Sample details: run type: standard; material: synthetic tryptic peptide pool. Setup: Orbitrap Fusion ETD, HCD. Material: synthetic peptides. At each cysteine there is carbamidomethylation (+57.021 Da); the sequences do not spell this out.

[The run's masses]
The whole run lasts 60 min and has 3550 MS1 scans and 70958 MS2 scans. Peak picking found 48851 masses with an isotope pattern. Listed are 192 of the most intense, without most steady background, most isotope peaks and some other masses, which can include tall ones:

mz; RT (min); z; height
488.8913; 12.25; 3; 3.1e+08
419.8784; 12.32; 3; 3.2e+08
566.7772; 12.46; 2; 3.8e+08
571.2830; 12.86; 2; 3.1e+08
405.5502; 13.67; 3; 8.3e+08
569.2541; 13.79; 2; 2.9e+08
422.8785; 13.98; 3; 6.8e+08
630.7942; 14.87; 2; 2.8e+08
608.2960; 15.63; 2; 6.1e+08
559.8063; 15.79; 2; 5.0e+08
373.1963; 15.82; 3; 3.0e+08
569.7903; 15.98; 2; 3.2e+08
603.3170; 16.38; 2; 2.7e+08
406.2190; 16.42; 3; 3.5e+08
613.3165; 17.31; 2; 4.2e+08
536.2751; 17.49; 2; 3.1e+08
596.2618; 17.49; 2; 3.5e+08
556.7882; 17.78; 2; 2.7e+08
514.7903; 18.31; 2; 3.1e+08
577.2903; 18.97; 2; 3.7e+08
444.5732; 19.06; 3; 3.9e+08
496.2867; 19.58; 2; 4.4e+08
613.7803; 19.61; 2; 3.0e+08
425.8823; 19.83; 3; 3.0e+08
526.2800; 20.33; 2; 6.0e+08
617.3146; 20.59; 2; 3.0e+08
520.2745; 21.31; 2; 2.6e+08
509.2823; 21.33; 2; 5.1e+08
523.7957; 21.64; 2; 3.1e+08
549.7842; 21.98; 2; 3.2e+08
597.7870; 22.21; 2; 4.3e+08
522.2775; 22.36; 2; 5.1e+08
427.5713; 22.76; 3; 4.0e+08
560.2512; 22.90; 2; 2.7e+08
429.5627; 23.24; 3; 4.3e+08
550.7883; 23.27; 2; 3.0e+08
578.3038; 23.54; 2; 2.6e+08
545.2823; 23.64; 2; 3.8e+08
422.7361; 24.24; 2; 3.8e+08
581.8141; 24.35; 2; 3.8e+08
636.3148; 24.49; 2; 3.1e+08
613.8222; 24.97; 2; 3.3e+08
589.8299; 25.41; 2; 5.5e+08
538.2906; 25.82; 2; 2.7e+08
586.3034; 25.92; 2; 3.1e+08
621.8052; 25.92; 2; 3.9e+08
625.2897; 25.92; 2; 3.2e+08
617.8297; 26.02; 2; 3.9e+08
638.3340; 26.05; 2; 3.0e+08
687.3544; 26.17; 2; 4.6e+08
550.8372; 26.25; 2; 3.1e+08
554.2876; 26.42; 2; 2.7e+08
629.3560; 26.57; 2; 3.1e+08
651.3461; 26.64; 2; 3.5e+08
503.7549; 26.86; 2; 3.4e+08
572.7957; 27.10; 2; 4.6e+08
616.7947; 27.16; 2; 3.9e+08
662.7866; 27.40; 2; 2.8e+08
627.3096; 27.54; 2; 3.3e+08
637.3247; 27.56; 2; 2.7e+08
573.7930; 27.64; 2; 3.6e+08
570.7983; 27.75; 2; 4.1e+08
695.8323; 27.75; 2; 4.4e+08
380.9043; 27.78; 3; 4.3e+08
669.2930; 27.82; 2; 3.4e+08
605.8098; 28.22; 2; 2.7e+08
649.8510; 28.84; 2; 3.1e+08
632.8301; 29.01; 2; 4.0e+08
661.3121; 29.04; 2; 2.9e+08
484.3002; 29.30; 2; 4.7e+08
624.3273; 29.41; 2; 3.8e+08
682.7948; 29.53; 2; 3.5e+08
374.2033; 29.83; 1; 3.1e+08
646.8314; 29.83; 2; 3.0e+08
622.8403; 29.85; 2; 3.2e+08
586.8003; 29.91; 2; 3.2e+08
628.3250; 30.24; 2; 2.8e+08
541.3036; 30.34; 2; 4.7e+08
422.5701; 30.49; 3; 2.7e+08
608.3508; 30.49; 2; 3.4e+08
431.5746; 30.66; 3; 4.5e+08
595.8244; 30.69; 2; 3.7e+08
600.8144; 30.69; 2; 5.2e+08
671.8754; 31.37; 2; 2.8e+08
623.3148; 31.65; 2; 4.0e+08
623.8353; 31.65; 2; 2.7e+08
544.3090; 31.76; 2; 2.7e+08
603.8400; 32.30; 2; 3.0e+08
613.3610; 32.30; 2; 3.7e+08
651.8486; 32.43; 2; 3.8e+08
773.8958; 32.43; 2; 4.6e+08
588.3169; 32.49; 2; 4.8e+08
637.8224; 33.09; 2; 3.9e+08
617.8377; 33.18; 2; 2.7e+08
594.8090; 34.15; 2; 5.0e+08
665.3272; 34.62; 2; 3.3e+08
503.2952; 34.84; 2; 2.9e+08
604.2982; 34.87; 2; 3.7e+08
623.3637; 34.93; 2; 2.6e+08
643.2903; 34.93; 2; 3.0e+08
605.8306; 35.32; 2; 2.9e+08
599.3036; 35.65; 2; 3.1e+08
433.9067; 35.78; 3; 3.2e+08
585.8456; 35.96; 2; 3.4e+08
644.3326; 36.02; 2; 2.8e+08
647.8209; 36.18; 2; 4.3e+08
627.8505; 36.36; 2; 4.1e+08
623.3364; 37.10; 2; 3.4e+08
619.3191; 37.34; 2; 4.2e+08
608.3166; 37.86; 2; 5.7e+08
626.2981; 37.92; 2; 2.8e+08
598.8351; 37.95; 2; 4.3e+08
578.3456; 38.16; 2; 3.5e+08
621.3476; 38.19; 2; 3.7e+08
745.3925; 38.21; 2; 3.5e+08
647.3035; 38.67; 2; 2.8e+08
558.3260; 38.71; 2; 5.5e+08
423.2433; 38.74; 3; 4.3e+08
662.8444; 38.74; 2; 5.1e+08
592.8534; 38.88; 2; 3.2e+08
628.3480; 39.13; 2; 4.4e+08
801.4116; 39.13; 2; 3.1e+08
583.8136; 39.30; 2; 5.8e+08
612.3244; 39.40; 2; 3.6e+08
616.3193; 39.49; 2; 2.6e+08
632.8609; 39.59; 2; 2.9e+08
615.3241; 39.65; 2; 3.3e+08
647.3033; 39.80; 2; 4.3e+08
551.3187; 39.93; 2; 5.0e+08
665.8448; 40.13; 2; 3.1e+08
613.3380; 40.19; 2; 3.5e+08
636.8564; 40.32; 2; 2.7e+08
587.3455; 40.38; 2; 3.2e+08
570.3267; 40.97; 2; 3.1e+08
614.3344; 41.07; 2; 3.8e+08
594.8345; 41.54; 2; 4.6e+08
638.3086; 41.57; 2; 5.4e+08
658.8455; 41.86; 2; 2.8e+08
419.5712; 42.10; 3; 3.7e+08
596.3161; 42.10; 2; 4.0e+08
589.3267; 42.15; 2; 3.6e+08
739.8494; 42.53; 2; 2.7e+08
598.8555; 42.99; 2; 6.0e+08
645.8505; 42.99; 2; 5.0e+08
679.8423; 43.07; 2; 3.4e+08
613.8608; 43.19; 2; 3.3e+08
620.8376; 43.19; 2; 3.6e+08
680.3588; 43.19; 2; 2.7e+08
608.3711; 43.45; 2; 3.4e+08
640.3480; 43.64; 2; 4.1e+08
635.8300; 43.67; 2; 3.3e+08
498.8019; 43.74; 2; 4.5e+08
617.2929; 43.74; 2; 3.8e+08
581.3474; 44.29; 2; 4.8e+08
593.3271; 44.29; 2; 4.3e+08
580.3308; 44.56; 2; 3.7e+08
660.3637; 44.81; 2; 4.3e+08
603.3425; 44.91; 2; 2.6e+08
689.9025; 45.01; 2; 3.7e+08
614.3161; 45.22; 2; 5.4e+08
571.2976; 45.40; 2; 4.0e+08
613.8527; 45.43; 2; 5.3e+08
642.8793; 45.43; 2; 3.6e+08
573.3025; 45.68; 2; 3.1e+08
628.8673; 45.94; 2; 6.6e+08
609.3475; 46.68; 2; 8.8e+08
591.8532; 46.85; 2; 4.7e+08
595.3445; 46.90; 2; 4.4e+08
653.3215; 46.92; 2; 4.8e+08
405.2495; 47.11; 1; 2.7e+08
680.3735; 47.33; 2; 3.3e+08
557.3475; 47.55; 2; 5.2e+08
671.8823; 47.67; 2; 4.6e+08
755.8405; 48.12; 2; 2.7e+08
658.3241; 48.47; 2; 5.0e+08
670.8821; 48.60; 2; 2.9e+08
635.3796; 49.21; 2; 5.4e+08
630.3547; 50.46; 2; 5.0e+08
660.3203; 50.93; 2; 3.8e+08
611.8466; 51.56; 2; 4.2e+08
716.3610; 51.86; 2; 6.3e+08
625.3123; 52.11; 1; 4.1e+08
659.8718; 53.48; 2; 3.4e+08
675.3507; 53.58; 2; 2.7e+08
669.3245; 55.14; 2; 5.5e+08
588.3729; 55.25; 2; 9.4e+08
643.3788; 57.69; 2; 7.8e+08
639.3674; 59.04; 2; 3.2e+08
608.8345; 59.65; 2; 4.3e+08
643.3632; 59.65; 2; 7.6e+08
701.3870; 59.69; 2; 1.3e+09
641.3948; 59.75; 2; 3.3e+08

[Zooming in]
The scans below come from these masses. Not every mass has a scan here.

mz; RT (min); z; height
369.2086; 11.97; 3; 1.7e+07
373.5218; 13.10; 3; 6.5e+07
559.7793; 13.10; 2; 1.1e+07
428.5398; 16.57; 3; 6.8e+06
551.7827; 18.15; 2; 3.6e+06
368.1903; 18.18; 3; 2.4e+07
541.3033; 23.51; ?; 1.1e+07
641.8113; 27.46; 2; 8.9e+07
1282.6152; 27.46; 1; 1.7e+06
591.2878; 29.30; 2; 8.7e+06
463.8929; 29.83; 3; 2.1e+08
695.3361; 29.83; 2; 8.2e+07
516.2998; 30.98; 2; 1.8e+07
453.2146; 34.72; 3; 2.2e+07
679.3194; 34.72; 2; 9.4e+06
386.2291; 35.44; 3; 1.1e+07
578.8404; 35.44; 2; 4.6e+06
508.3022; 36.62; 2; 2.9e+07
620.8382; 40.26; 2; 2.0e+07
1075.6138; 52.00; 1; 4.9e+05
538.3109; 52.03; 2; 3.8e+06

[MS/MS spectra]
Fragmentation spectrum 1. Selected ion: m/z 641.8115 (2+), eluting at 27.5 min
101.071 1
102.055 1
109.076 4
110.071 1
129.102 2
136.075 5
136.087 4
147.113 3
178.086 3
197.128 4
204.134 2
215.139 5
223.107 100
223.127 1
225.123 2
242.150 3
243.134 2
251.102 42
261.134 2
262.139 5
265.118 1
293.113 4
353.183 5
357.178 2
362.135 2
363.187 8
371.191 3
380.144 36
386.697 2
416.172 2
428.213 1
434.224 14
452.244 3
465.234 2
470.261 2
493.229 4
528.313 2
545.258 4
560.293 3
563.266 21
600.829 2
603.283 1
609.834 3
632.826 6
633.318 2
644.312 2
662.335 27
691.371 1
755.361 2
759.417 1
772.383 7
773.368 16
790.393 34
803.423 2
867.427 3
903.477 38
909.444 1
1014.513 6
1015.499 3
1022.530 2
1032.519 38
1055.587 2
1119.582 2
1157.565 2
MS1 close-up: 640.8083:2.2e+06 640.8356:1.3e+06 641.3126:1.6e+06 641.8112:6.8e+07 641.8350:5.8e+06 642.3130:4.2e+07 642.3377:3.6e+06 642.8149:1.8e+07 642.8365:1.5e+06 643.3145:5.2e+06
Marked peaks: y1+ = 147.113, y2+ = 262.139, y3+ = 363.187, y4+ = 434.224, y5+ = 563.266, y6+ = 662.335, y7+ = 790.393, y8+ = 903.477, y8++ = 452.244, y9+ = 1032.519, b2+ = 251.102, b3+ = 380.144, b4+ = 493.229, y1-H2O+ = 129.102, y5-H2O+ = 545.258, y7-H2O+ = 772.383, y7-NH3+ = 773.368, y7-H2O++ = 386.697, y9-H2O+ = 1014.513, y9-NH3+ = 1015.499, b3-H2O+ = 362.135, a2+ = 223.107, a4+ = 465.234, int(EI-CO) = 215.139, int(EI-H2O) = 225.123, int(IQ) = 242.150, int(EI) = 243.134, int(YE-CO) = 265.118, int(YE) = 293.113, int(EIQ-H2O) = 353.183, int(QVE) = 357.178, int(EIQ) = 371.191, int(QVEA) = 428.213, int(EIQV) = 470.261, imm(Q) = 101.071, imm(E) = 102.055, imm(Y) = 136.075
Best hit: SYEIQVEATDK (99%)

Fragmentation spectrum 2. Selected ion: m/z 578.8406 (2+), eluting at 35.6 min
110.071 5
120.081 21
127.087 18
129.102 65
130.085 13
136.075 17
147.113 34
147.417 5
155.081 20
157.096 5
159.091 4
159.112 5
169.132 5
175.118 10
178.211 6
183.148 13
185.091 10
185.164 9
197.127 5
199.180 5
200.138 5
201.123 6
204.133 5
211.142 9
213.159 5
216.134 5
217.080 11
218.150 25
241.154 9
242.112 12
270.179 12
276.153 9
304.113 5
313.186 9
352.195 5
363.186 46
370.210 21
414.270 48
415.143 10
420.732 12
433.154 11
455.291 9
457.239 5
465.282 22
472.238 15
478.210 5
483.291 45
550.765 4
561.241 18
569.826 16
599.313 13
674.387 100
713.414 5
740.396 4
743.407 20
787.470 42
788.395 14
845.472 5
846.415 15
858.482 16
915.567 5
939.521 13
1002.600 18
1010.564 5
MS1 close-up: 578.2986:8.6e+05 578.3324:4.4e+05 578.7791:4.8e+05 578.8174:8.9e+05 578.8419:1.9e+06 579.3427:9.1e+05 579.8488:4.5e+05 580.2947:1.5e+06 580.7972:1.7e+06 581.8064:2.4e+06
Marked peaks: y1+ = 147.113, y2+ = 218.150, y4+ = 414.270, y6+ = 674.387, y7+ = 787.470, y8+ = 915.567, y9+ = 1002.600, b2+ = 155.081, b3+ = 242.112, b4+ = 370.210, b5+ = 483.291, b7+ = 743.407, b8++ = 420.732, b9+ = 939.521, b10+ = 1010.564, y1-H2O+ = 129.102, y1-NH3+ = 130.085, y2-H2O+ = 200.138, y2-NH3+ = 201.123, b4-H2O+ = 352.195, b5-H2O+ = 465.282, a2+ = 127.087, a5+ = 455.291, parent-H2O++ = 569.826, int(PS-CO) = 157.096, int(PV-CO) = 169.132, int(LP-CO) = 183.148, int(PS) = 185.091, int(PV) = 197.127, int(LP) = 211.142, int(SK) = 216.134, int(PSK) = 313.186, int(PYPV) = 457.239, imm(Y) = 136.075
Best hit: GPSKLPYPVAK (99%)

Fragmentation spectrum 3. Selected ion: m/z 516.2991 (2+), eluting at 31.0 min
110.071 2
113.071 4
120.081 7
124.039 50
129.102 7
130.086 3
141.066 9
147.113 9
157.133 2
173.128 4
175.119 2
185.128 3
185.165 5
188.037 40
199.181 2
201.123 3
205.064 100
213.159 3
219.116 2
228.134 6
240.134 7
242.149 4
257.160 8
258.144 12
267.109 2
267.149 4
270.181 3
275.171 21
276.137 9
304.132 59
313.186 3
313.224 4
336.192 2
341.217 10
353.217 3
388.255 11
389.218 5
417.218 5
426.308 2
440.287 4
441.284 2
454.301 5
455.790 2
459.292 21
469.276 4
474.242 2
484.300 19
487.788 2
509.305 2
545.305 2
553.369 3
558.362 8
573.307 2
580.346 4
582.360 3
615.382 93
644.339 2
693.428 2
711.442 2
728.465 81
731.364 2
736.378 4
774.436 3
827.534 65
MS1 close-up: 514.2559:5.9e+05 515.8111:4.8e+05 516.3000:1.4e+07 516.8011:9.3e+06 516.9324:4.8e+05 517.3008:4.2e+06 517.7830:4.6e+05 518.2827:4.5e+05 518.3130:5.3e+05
Marked peaks: y1+ = 147.113, y2+ = 275.171, y3+ = 388.255, y4+ = 459.292, y5+ = 558.362, y6+ = 615.382, y7+ = 728.465, y8+ = 827.534, y9++ = 487.788, b2+ = 205.064, b3+ = 304.132, b4+ = 417.218, b5+ = 474.242, b6+ = 573.307, b7+ = 644.339, y1-H2O+ = 129.102, y1-NH3+ = 130.086, y2-H2O+ = 257.160, y2-NH3+ = 258.144, y4-H2O+ = 441.284, y7-NH3+ = 711.442, y9-CH4SO++ = 455.790, b2-CH4SO+ = 141.066, b3-CH4SO+ = 240.134, b4-CH4SO+ = 353.217, b6-CH4SO+ = 509.305, b7-CH4SO+ = 580.346, b8-CH4SO+ = 693.428, a3+ = 276.137, a4+ = 389.218, a6+ = 545.305, parent-CH4SO++ = 484.300, int(AI-CO) = 157.133, int(AI) = 185.128, int(VL-CO) = 185.165, int(VL) = 213.159, int(GVA) = 228.134, int(IQ) = 242.149, int(VLG) = 270.181, int(AIQ) = 313.186, int(LGVA) = 341.217
Best hit: GM[Oxidation]VLGVAIQK (99%)

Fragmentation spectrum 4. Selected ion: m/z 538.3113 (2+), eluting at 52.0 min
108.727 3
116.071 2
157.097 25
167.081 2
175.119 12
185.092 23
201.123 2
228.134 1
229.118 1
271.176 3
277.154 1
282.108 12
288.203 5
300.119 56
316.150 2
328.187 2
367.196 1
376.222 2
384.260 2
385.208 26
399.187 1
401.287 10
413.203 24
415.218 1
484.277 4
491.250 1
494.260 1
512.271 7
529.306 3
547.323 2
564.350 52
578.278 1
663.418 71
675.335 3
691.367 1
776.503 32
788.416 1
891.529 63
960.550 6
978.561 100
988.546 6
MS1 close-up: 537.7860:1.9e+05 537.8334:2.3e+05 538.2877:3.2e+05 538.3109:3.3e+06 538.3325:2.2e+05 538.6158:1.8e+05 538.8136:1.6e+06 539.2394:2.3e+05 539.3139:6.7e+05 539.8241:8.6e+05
Marked peaks: y1+ = 175.119, y2+ = 288.203, y3+ = 401.287, y4+ = 564.350, y5+ = 663.418, y6+ = 776.503, y7+ = 891.529, y8+ = 978.561, b2+ = 185.092, b3+ = 300.119, b4+ = 413.203, b5+ = 512.271, b6+ = 675.335, b7+ = 788.416, y2-NH3+ = 271.176, y3-NH3+ = 384.260, y4-NH3+ = 547.323, y8-H2O+ = 960.550, b2-H2O+ = 167.081, b3-H2O+ = 282.108, b5-H2O+ = 494.260, a2+ = 157.097, a4+ = 385.208, a5+ = 484.277, parent-H2O++ = 529.306, int(DI-CO) = 201.123, int(DI) = 229.118, int(YL) = 277.154, int(SDI) = 316.150, int(DIV) = 328.187, int(IVY) = 376.222, int(SDIV) = 415.218, int(DIVY) = 491.250
Best hit: PSDIVYLIR (99%)

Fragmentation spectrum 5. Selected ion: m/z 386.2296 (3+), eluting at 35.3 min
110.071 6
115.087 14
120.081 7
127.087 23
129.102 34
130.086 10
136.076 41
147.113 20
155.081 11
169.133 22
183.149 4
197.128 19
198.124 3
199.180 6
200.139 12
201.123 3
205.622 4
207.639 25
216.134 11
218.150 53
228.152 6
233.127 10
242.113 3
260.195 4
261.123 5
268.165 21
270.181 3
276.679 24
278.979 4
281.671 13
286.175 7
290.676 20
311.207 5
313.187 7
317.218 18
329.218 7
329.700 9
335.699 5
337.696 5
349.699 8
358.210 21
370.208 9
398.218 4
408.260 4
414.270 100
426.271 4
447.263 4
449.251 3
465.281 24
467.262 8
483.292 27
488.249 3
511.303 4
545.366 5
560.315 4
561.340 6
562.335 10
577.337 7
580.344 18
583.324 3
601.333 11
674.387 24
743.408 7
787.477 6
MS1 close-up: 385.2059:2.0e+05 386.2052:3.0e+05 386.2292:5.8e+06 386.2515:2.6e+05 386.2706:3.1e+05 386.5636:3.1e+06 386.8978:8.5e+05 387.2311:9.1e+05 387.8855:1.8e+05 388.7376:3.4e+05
The same neutral mass as scan 2, at another charge and at about the same time. Recurring here: that scan's b4+, b5+, b7+, y1+, y2+, y4+, y6+ and y7+.
Marked peaks: y1+ = 147.113, y2+ = 218.150, y3+ = 317.218, y4+ = 414.270, y4++ = 207.639, y5+ = 577.337, y6+ = 674.387, y6++ = 337.696, y7+ = 787.477, b2+ = 155.081, b3+ = 242.113, b4+ = 370.208, b5+ = 483.292, b6+ = 580.344, b6++ = 290.676, b7+ = 743.408, y1-H2O+ = 129.102, y1-NH3+ = 130.086, y2-H2O+ = 200.139, y2-NH3+ = 201.123, b5-H2O+ = 465.281, b6-H2O+ = 562.335, b6-H2O++ = 281.671, a2+ = 127.087, int(PV-CO) = 169.133, int(PV) = 197.128, int(SK-H2O) = 198.124, int(SK) = 216.134, int(PY-CO) = 233.127, int(PY) = 261.123, int(PVA) = 268.165, int(SKL-H2O) = 311.207, int(PSK) = 313.187, int(SKL) = 329.218, int(PSKL) = 426.271, imm(Y) = 136.076
Best hit: GPSKLPYPVAK (99%)

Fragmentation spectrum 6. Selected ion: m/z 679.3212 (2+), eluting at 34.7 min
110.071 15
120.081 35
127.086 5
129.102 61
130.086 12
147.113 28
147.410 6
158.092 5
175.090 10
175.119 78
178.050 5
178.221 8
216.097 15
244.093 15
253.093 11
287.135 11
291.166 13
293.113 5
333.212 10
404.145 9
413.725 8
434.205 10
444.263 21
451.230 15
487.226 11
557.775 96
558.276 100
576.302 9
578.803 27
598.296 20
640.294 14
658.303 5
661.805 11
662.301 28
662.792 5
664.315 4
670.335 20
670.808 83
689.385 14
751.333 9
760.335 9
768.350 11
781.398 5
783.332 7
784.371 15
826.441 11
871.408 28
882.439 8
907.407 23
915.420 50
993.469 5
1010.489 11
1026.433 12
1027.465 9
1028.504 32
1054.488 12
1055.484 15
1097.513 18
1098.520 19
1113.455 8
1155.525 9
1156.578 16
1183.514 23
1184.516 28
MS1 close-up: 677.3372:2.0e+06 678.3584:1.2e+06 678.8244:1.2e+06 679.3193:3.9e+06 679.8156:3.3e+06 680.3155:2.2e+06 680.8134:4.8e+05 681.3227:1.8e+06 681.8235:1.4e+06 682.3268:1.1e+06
Marked peaks: y1+ = 175.119, y3+ = 451.230, y4+ = 598.296, y5+ = 784.371, y6+ = 871.408, y8++ = 557.775, b2+ = 244.093, b4+ = 487.226, b6+ = 760.335, b7+ = 907.407, b9+ = 1183.514, y1-NH3+ = 158.092, y2-NH3+ = 287.135, y3-NH3+ = 434.205, y7-NH3+ = 1010.489, y8-NH3+ = 1097.513, a2+ = 216.097, a9+ = 1155.525, parent-NH3++ = 670.808, imm(F) = 120.081, y8++ isotope = 558.276, y8-NH3+ isotope = 1098.520, b9+ isotope = 1184.516
Best hit: NESRSWFFER (99%)

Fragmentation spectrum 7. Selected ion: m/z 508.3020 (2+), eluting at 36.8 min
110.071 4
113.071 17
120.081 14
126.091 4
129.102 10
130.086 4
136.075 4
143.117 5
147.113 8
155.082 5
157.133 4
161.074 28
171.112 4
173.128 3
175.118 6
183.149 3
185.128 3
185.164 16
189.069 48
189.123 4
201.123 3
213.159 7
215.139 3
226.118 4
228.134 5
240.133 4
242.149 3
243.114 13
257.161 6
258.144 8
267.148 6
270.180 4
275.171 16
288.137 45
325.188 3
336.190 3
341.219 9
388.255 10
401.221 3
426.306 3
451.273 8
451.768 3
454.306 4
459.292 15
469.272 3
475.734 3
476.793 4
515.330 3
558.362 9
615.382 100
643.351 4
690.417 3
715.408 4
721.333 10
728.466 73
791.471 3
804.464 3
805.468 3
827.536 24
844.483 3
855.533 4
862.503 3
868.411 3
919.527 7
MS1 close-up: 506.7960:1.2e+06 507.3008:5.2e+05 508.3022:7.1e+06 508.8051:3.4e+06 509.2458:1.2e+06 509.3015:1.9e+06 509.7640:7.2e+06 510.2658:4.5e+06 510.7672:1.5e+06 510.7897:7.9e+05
Compared with scan 3, this peptide measures about 15.99 Da lighter. Shared peaks include scan 3's y1+, y2+, y3+, y4+, y5+, y6+, y7+ and y8+. Moved by the same mass: scan 3's b2+ to 189.069, b3+ to 288.137, b4+ to 401.221.
Marked peaks: y1+ = 147.113, y2+ = 275.171, y3+ = 388.255, y4+ = 459.292, y5+ = 558.362, y6+ = 615.382, y7+ = 728.466, y8+ = 827.536, b2+ = 189.069, b3+ = 288.137, b4+ = 401.221, y1-H2O+ = 129.102, y1-NH3+ = 130.086, y2-H2O+ = 257.161, y2-NH3+ = 258.144, a2+ = 161.074, int(LG-CO) = 143.117, int(AI-CO) = 157.133, int(LG) = 171.112, int(AI) = 185.128, int(VL-CO) = 185.164, int(VL) = 213.159, int(GVA) = 228.134, int(IQ) = 242.149, int(VLG) = 270.180, int(LGVA) = 341.219
Best hit: GMVLGVAIQK (99%)

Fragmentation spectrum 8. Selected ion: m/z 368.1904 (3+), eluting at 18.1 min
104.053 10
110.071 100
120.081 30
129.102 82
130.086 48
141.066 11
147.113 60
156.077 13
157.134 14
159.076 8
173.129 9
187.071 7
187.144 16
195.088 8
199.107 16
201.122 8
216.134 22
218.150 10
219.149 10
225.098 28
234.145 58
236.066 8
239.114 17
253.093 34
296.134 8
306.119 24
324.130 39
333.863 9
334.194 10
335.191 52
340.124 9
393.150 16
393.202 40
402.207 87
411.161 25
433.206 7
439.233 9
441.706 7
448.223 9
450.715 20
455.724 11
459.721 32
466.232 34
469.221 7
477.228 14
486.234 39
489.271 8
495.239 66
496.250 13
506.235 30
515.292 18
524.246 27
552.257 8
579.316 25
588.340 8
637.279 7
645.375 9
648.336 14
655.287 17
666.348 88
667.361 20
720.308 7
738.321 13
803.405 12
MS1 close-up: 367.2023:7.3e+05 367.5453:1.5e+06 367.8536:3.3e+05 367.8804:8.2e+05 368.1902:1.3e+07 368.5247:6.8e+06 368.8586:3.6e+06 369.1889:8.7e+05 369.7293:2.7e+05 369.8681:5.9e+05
Marked peaks: y1+ = 147.113, y2+ = 234.145, y3+ = 335.191, y4+ = 466.232, y5+ = 579.316, y6+ = 666.348, y7+ = 803.405, y7++ = 402.207, y8++ = 459.721, y9++ = 495.239, b5+ = 524.246, y1-H2O+ = 129.102, y1-NH3+ = 130.086, y2-H2O+ = 216.134, y4-H2O+ = 448.223, y6-H2O+ = 648.336, y7-H2O++ = 393.202, y8-H2O++ = 450.715, y9-H2O++ = 486.234, b5-H2O+ = 506.235, a2+ = 157.134, a5+ = 496.250, int(AD-CO) = 159.076, int(SL-CO) = 173.129, int(AD) = 187.071, int(SL) = 201.122, int(HS) = 225.098, int(DH) = 253.093, int(ADH) = 324.130, int(DHS) = 340.124, int(ADHS) = 411.161, int(SLMT) = 433.206, int(HSLM) = 469.221, imm(M) = 104.053, imm(H) = 110.071, y6+ isotope = 667.361
Best hit: IADHSLMTSK (99%)

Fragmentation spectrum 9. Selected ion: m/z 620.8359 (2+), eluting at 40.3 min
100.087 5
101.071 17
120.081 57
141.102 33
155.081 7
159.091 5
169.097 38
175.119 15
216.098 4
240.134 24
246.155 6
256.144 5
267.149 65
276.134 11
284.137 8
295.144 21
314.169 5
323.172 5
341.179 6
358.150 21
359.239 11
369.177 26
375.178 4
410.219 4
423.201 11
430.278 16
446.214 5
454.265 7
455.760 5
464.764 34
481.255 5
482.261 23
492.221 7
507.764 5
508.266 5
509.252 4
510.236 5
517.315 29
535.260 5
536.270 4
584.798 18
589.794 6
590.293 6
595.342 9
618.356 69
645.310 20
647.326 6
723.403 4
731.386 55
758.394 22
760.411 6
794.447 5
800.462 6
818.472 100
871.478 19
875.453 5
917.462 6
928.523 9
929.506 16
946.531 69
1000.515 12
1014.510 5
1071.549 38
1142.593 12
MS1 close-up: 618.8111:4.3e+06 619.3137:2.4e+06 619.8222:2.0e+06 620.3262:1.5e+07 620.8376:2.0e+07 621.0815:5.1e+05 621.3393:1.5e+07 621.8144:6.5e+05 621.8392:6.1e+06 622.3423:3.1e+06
Marked peaks: y1+ = 175.119, y2+ = 246.155, y3+ = 359.239, y4+ = 430.278, y5+ = 517.315, y6+ = 618.356, y8+ = 818.472, y9+ = 946.531, b2+ = 295.144, b3+ = 423.201, b4+ = 510.236, y8-H2O+ = 800.462, y9-H2O+ = 928.523, y9-NH3+ = 929.506, y9-H2O++ = 464.764, b4-H2O+ = 492.221, a2+ = 267.149, int(QS) = 216.098, int(FQ) = 276.134, imm(Q) = 101.071, imm(F) = 120.081
Best hit: FFQSLTSALAR (99%)

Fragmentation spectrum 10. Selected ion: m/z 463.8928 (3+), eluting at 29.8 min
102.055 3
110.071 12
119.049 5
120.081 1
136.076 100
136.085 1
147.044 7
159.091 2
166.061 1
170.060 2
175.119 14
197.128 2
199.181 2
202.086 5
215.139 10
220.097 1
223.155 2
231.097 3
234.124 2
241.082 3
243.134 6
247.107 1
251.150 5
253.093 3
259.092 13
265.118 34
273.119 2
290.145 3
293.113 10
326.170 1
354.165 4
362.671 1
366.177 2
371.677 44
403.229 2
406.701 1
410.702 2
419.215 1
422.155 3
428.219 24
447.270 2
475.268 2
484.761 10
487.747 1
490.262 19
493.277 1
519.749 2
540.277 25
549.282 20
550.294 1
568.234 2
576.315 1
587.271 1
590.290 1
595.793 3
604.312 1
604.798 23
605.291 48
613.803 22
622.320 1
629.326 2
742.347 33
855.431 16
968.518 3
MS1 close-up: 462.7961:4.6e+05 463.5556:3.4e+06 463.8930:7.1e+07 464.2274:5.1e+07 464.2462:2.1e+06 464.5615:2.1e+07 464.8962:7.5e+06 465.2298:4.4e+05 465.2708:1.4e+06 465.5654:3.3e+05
Marked peaks: y1+ = 175.119, y2+ = 290.145, y3+ = 403.229, y4+ = 490.262, y5+ = 605.291, y6+ = 742.347, y6++ = 371.677, y7+ = 855.431, y7++ = 428.219, y8+ = 968.518, y8++ = 484.761, y9++ = 549.282, y10++ = 613.803, b2+ = 293.113, b3+ = 422.155, y2-NH3+ = 273.119, y6-H2O++ = 362.671, y7-H2O++ = 419.215, y9-H2O++ = 540.277, y10-H2O++ = 604.798, a2+ = 265.118, int(EI-CO) = 215.139, int(LH-CO) = 223.155, int(EE-CO) = 231.097, int(EE-H2O) = 241.082, int(EI) = 243.134, int(LH) = 251.150, int(HD) = 253.093, int(EE) = 259.092, int(LHD) = 366.177, int(EILH) = 493.277, imm(E) = 102.055, imm(H) = 110.071, imm(Y) = 136.076
Best hit: YEEILHDSLDR (99%)

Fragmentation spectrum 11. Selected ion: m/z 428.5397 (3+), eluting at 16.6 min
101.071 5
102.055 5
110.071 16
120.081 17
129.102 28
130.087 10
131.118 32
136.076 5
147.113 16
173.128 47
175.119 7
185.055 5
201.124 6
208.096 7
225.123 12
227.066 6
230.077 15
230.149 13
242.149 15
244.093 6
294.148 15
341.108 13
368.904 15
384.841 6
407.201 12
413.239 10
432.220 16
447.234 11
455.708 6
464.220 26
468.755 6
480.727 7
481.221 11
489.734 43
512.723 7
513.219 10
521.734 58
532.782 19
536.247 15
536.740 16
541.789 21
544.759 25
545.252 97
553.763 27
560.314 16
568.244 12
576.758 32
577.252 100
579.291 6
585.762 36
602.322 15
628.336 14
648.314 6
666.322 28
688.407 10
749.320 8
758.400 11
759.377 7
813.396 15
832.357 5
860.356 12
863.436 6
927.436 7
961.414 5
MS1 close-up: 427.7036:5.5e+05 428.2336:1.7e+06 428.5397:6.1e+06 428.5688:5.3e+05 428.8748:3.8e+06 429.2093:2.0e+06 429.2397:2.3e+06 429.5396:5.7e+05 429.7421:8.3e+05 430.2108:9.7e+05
Marked peaks: y1+ = 147.113, y2+ = 294.148, y4+ = 579.291, y5+ = 666.322, y6+ = 813.396, y6++ = 407.201, y7+ = 927.436, y7++ = 464.220, y8++ = 521.734, y9++ = 585.762, b2+ = 242.149, y1-H2O+ = 129.102, y1-NH3+ = 130.087, y2-CH4SO+ = 230.149, y5-CH4SO+ = 602.322, y5-H2O+ = 648.314, y7-CH4SO+ = 863.436, y7-CH4SO++ = 432.220, y7-NH3++ = 455.708, y8-CH4SO++ = 489.734, y8-NH3++ = 513.219, y9-CH4SO++ = 553.763, y9-H2O++ = 576.758, y9-NH3++ = 577.252, b2-NH3+ = 225.123, imm(Q) = 101.071, imm(E) = 102.055, imm(F) = 120.081
Best hit: LQDNFSREM[Oxidation]K (99%)

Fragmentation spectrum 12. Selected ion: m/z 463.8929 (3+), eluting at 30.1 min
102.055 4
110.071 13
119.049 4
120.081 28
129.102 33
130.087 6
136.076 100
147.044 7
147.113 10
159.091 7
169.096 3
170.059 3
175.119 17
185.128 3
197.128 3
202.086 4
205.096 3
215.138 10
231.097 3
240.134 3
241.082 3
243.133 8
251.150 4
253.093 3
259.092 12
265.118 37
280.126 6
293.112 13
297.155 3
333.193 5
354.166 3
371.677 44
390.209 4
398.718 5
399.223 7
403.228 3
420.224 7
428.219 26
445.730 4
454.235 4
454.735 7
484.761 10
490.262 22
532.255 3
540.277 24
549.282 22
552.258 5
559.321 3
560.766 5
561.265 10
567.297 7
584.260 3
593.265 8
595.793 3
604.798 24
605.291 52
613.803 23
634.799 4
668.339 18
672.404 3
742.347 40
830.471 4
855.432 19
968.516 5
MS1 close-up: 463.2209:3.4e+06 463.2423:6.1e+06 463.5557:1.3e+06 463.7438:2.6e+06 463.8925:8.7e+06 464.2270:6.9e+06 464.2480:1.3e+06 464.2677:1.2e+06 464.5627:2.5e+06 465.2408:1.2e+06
The same precursor as scan 10 and at about the same time. Recurring here: scan 10's y6+, y6++, y7+, y7++, y8+, y8++, y9++ and y10++.
Marked peaks: y1+ = 175.119, y3+ = 403.228, y4+ = 490.262, y5+ = 605.291, y6+ = 742.347, y6++ = 371.677, y7+ = 855.432, y7++ = 428.219, y8+ = 968.516, y8++ = 484.761, y9++ = 549.282, y10++ = 613.803, b2+ = 293.112, y9-H2O++ = 540.277, y10-H2O++ = 604.798, a2+ = 265.118, int(EI-CO) = 215.138, int(EE-CO) = 231.097, int(EE-H2O) = 241.082, int(EI) = 243.133, int(LH) = 251.150, int(HD) = 253.093, int(EE) = 259.092, imm(E) = 102.055, imm(H) = 110.071, imm(Y) = 136.076
Best hit: YEEILHDSLDR (99%)

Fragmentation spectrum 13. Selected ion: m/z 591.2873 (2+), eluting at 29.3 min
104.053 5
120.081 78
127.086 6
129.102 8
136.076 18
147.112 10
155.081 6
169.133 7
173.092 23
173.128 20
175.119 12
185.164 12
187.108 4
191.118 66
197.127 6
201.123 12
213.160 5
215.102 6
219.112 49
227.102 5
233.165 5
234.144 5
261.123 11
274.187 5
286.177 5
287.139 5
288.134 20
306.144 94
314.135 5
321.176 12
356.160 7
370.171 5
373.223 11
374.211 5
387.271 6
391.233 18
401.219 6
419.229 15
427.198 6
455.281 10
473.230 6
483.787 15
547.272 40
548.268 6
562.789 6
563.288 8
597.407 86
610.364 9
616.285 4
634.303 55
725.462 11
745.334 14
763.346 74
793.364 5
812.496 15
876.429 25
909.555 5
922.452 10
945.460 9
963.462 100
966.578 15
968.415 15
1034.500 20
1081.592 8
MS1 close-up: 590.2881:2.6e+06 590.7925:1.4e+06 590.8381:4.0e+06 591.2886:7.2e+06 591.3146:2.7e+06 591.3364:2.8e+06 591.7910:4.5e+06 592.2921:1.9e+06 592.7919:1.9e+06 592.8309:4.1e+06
Marked peaks: y1+ = 147.112, y2+ = 234.144, y3+ = 321.176, y5+ = 547.272, y6+ = 634.303, y7+ = 763.346, y8+ = 876.429, y9+ = 963.462, y10+ = 1034.500, b2+ = 219.112, b3+ = 306.144, b4+ = 419.229, b5+ = 548.268, y1-H2O+ = 129.102, y7-H2O+ = 745.334, y9-H2O++ = 473.230, b3-H2O+ = 288.134, b4-H2O+ = 401.219, a2+ = 191.118, a4+ = 391.233, int(SL-CO) = 173.128, int(SL) = 201.123, int(PE) = 227.102, int(ESP) = 314.135, imm(F) = 120.081
Best hit: FASLESPESSK (99%)

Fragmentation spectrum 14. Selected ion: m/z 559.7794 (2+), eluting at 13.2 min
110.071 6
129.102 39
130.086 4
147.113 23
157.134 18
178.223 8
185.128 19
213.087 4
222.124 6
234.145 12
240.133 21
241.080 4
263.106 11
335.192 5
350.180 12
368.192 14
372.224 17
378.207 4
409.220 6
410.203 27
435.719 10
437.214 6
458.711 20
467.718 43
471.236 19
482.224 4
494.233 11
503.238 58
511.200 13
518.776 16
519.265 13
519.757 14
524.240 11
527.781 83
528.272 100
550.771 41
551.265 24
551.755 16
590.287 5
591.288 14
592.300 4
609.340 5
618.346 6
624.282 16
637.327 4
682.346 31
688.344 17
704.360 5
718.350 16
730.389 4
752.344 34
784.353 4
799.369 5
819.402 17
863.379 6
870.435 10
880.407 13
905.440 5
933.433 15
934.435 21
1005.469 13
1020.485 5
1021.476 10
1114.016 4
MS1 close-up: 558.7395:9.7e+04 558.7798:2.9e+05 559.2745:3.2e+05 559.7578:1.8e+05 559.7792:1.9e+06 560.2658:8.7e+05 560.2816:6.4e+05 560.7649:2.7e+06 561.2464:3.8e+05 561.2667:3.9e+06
Compared with scan 8, the neutral mass is about 15.99 Da heavier. The peaks in common include scan 8's b5+, y1+, y2+ and y3+. Shifted by that mass, divided by the ion's charge: that scan's y4+ to 482.224, y6+ to 682.346, y7+ to 819.402, y7++ to 410.203, y8++ to 467.718.
Marked peaks: y1+ = 147.113, y2+ = 234.145, y3+ = 335.192, y4+ = 482.224, y6+ = 682.346, y7+ = 819.402, y7++ = 410.203, y8+ = 934.435, y8++ = 467.718, y9+ = 1005.469, y9++ = 503.238, b2+ = 185.128, b4+ = 437.214, b5+ = 524.240, b6+ = 637.327, b7+ = 784.353, y1-H2O+ = 129.102, y1-NH3+ = 130.086, y6-CH4SO+ = 618.346, y7-CH4SO++ = 378.207, y8-CH4SO+ = 870.435, y8-CH4SO++ = 435.719, y8-H2O++ = 458.711, y9-CH4SO++ = 471.236, y9-H2O++ = 494.233, a2+ = 157.134, a4+ = 409.220, a6+ = 609.340, parent-CH4SO++ = 527.781, parent-H2O++ = 550.771, parent-NH3++ = 551.265, imm(H) = 110.071
Best hit: IADHSLM[Oxidation]TSK (99%)

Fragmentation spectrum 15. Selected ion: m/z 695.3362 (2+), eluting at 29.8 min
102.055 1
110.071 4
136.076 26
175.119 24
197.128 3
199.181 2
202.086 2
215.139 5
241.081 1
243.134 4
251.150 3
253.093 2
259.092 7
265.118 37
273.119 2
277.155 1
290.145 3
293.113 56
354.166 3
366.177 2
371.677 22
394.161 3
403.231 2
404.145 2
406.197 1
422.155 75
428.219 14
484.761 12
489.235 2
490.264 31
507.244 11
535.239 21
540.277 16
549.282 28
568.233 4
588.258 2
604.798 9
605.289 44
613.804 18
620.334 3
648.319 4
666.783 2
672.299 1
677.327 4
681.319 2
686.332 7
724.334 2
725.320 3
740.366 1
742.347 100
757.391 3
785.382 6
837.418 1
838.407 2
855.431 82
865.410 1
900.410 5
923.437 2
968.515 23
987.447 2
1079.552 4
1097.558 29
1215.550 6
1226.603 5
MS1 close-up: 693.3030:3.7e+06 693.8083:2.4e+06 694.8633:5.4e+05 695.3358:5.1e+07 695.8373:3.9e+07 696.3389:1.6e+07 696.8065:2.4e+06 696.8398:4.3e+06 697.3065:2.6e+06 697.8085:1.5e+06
Same neutral mass as scan 12, at another charge and at about the same time. Shared peaks include scan 12's y6+, y6++, y7+, y7++, y8+, y8++, y9++ and y10++.
Marked peaks: y1+ = 175.119, y2+ = 290.145, y3+ = 403.231, y4+ = 490.264, y5+ = 605.289, y6+ = 742.347, y6++ = 371.677, y7+ = 855.431, y7++ = 428.219, y8+ = 968.515, y8++ = 484.761, y9+ = 1097.558, y9++ = 549.282, y10+ = 1226.603, y10++ = 613.804, b2+ = 293.113, b3+ = 422.155, b4+ = 535.239, b5+ = 648.319, b6+ = 785.382, b7+ = 900.410, b8+ = 987.447, b10+ = 1215.550, y2-NH3+ = 273.119, y5-NH3+ = 588.258, y6-H2O+ = 724.334, y6-NH3+ = 725.320, y7-H2O+ = 837.418, y7-NH3+ = 838.407, y9-H2O+ = 1079.552, y9-H2O++ = 540.277, y10-H2O++ = 604.798, b3-H2O+ = 404.145, a2+ = 265.118, a3+ = 394.161, a4+ = 507.244, a5+ = 620.334, a6+ = 757.391, parent-H2O++ = 686.332, int(EI-CO) = 215.139, int(EE-H2O) = 241.081, int(EI) = 243.134, int(LH) = 251.150, int(HD) = 253.093, int(EE) = 259.092, int(LHD) = 366.177, imm(E) = 102.055, imm(H) = 110.071, imm(Y) = 136.076
Best hit: YEEILHDSLDR (99%)

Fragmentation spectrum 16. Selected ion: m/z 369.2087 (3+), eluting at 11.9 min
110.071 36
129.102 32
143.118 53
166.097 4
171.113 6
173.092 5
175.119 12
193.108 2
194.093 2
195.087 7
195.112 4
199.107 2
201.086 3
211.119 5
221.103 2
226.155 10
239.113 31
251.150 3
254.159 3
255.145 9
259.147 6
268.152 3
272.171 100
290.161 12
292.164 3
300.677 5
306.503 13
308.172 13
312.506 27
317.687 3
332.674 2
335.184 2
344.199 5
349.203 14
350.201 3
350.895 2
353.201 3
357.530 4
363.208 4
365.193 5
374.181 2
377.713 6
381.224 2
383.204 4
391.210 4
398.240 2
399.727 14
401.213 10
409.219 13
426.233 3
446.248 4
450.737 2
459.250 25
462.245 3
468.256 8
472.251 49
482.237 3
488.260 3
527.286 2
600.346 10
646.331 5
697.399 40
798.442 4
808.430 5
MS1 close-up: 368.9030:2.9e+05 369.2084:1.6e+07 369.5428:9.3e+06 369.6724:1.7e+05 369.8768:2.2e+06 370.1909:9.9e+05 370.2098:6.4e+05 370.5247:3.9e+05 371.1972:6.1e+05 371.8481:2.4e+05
Marked peaks: y1+ = 175.119, y2+ = 272.171, y3+ = 401.213, y4+ = 472.251, y5+ = 600.346, y5++ = 300.677, y6+ = 697.399, y6++ = 349.203, y7+ = 798.442, y7++ = 399.727, y8++ = 468.256, y8+++ = 312.506, y9+++ = 350.201, b2+ = 171.113, b3+ = 308.172, b4+ = 409.219, b6++ = 317.687, b7++ = 353.201, y2-H2O+ = 254.159, y2-NH3+ = 255.145, y3-H2O+ = 383.204, y5-NH3++ = 292.164, y8-H2O++ = 459.250, b3-H2O+ = 290.161, b4-H2O+ = 391.210, b5-H2O+ = 488.260, b7-H2O++ = 344.199, a2+ = 143.118, a4+ = 381.224, parent-H2O+++ = 363.208, int(AE-CO) = 173.092, int(TP) = 199.107, int(AE) = 201.086, int(HT-CO) = 211.119, int(HT-H2O) = 221.103, int(PK) = 226.155, int(HT) = 239.113, int(LH) = 251.150, int(TPKA) = 398.240, int(PKAE) = 426.233, imm(H) = 110.071
Best hit: GLHTPKAEPR (99%)

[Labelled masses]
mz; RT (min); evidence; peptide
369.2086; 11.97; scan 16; GLHTPKAEPR
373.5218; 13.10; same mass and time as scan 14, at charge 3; IADHSLM[Oxidation]TSK
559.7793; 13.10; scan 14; IADHSLM[Oxidation]TSK
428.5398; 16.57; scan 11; LQDNFSREM[Oxidation]K
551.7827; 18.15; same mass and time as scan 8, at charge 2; IADHSLMTSK
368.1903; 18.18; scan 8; IADHSLMTSK
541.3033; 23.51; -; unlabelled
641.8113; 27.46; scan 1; SYEIQVEATDK
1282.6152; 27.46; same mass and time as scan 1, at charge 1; SYEIQVEATDK
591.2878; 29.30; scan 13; FASLESPESSK
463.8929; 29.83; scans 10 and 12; YEEILHDSLDR
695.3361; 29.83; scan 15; YEEILHDSLDR
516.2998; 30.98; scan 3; GM[Oxidation]VLGVAIQK
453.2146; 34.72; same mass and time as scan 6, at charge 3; NESRSWFFER
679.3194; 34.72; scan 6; NESRSWFFER
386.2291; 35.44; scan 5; GPSKLPYPVAK
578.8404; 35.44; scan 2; GPSKLPYPVAK
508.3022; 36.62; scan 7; GMVLGVAIQK
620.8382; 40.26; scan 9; FFQSLTSALAR
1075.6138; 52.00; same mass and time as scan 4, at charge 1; PSDIVYLIR
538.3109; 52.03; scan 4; PSDIVYLIR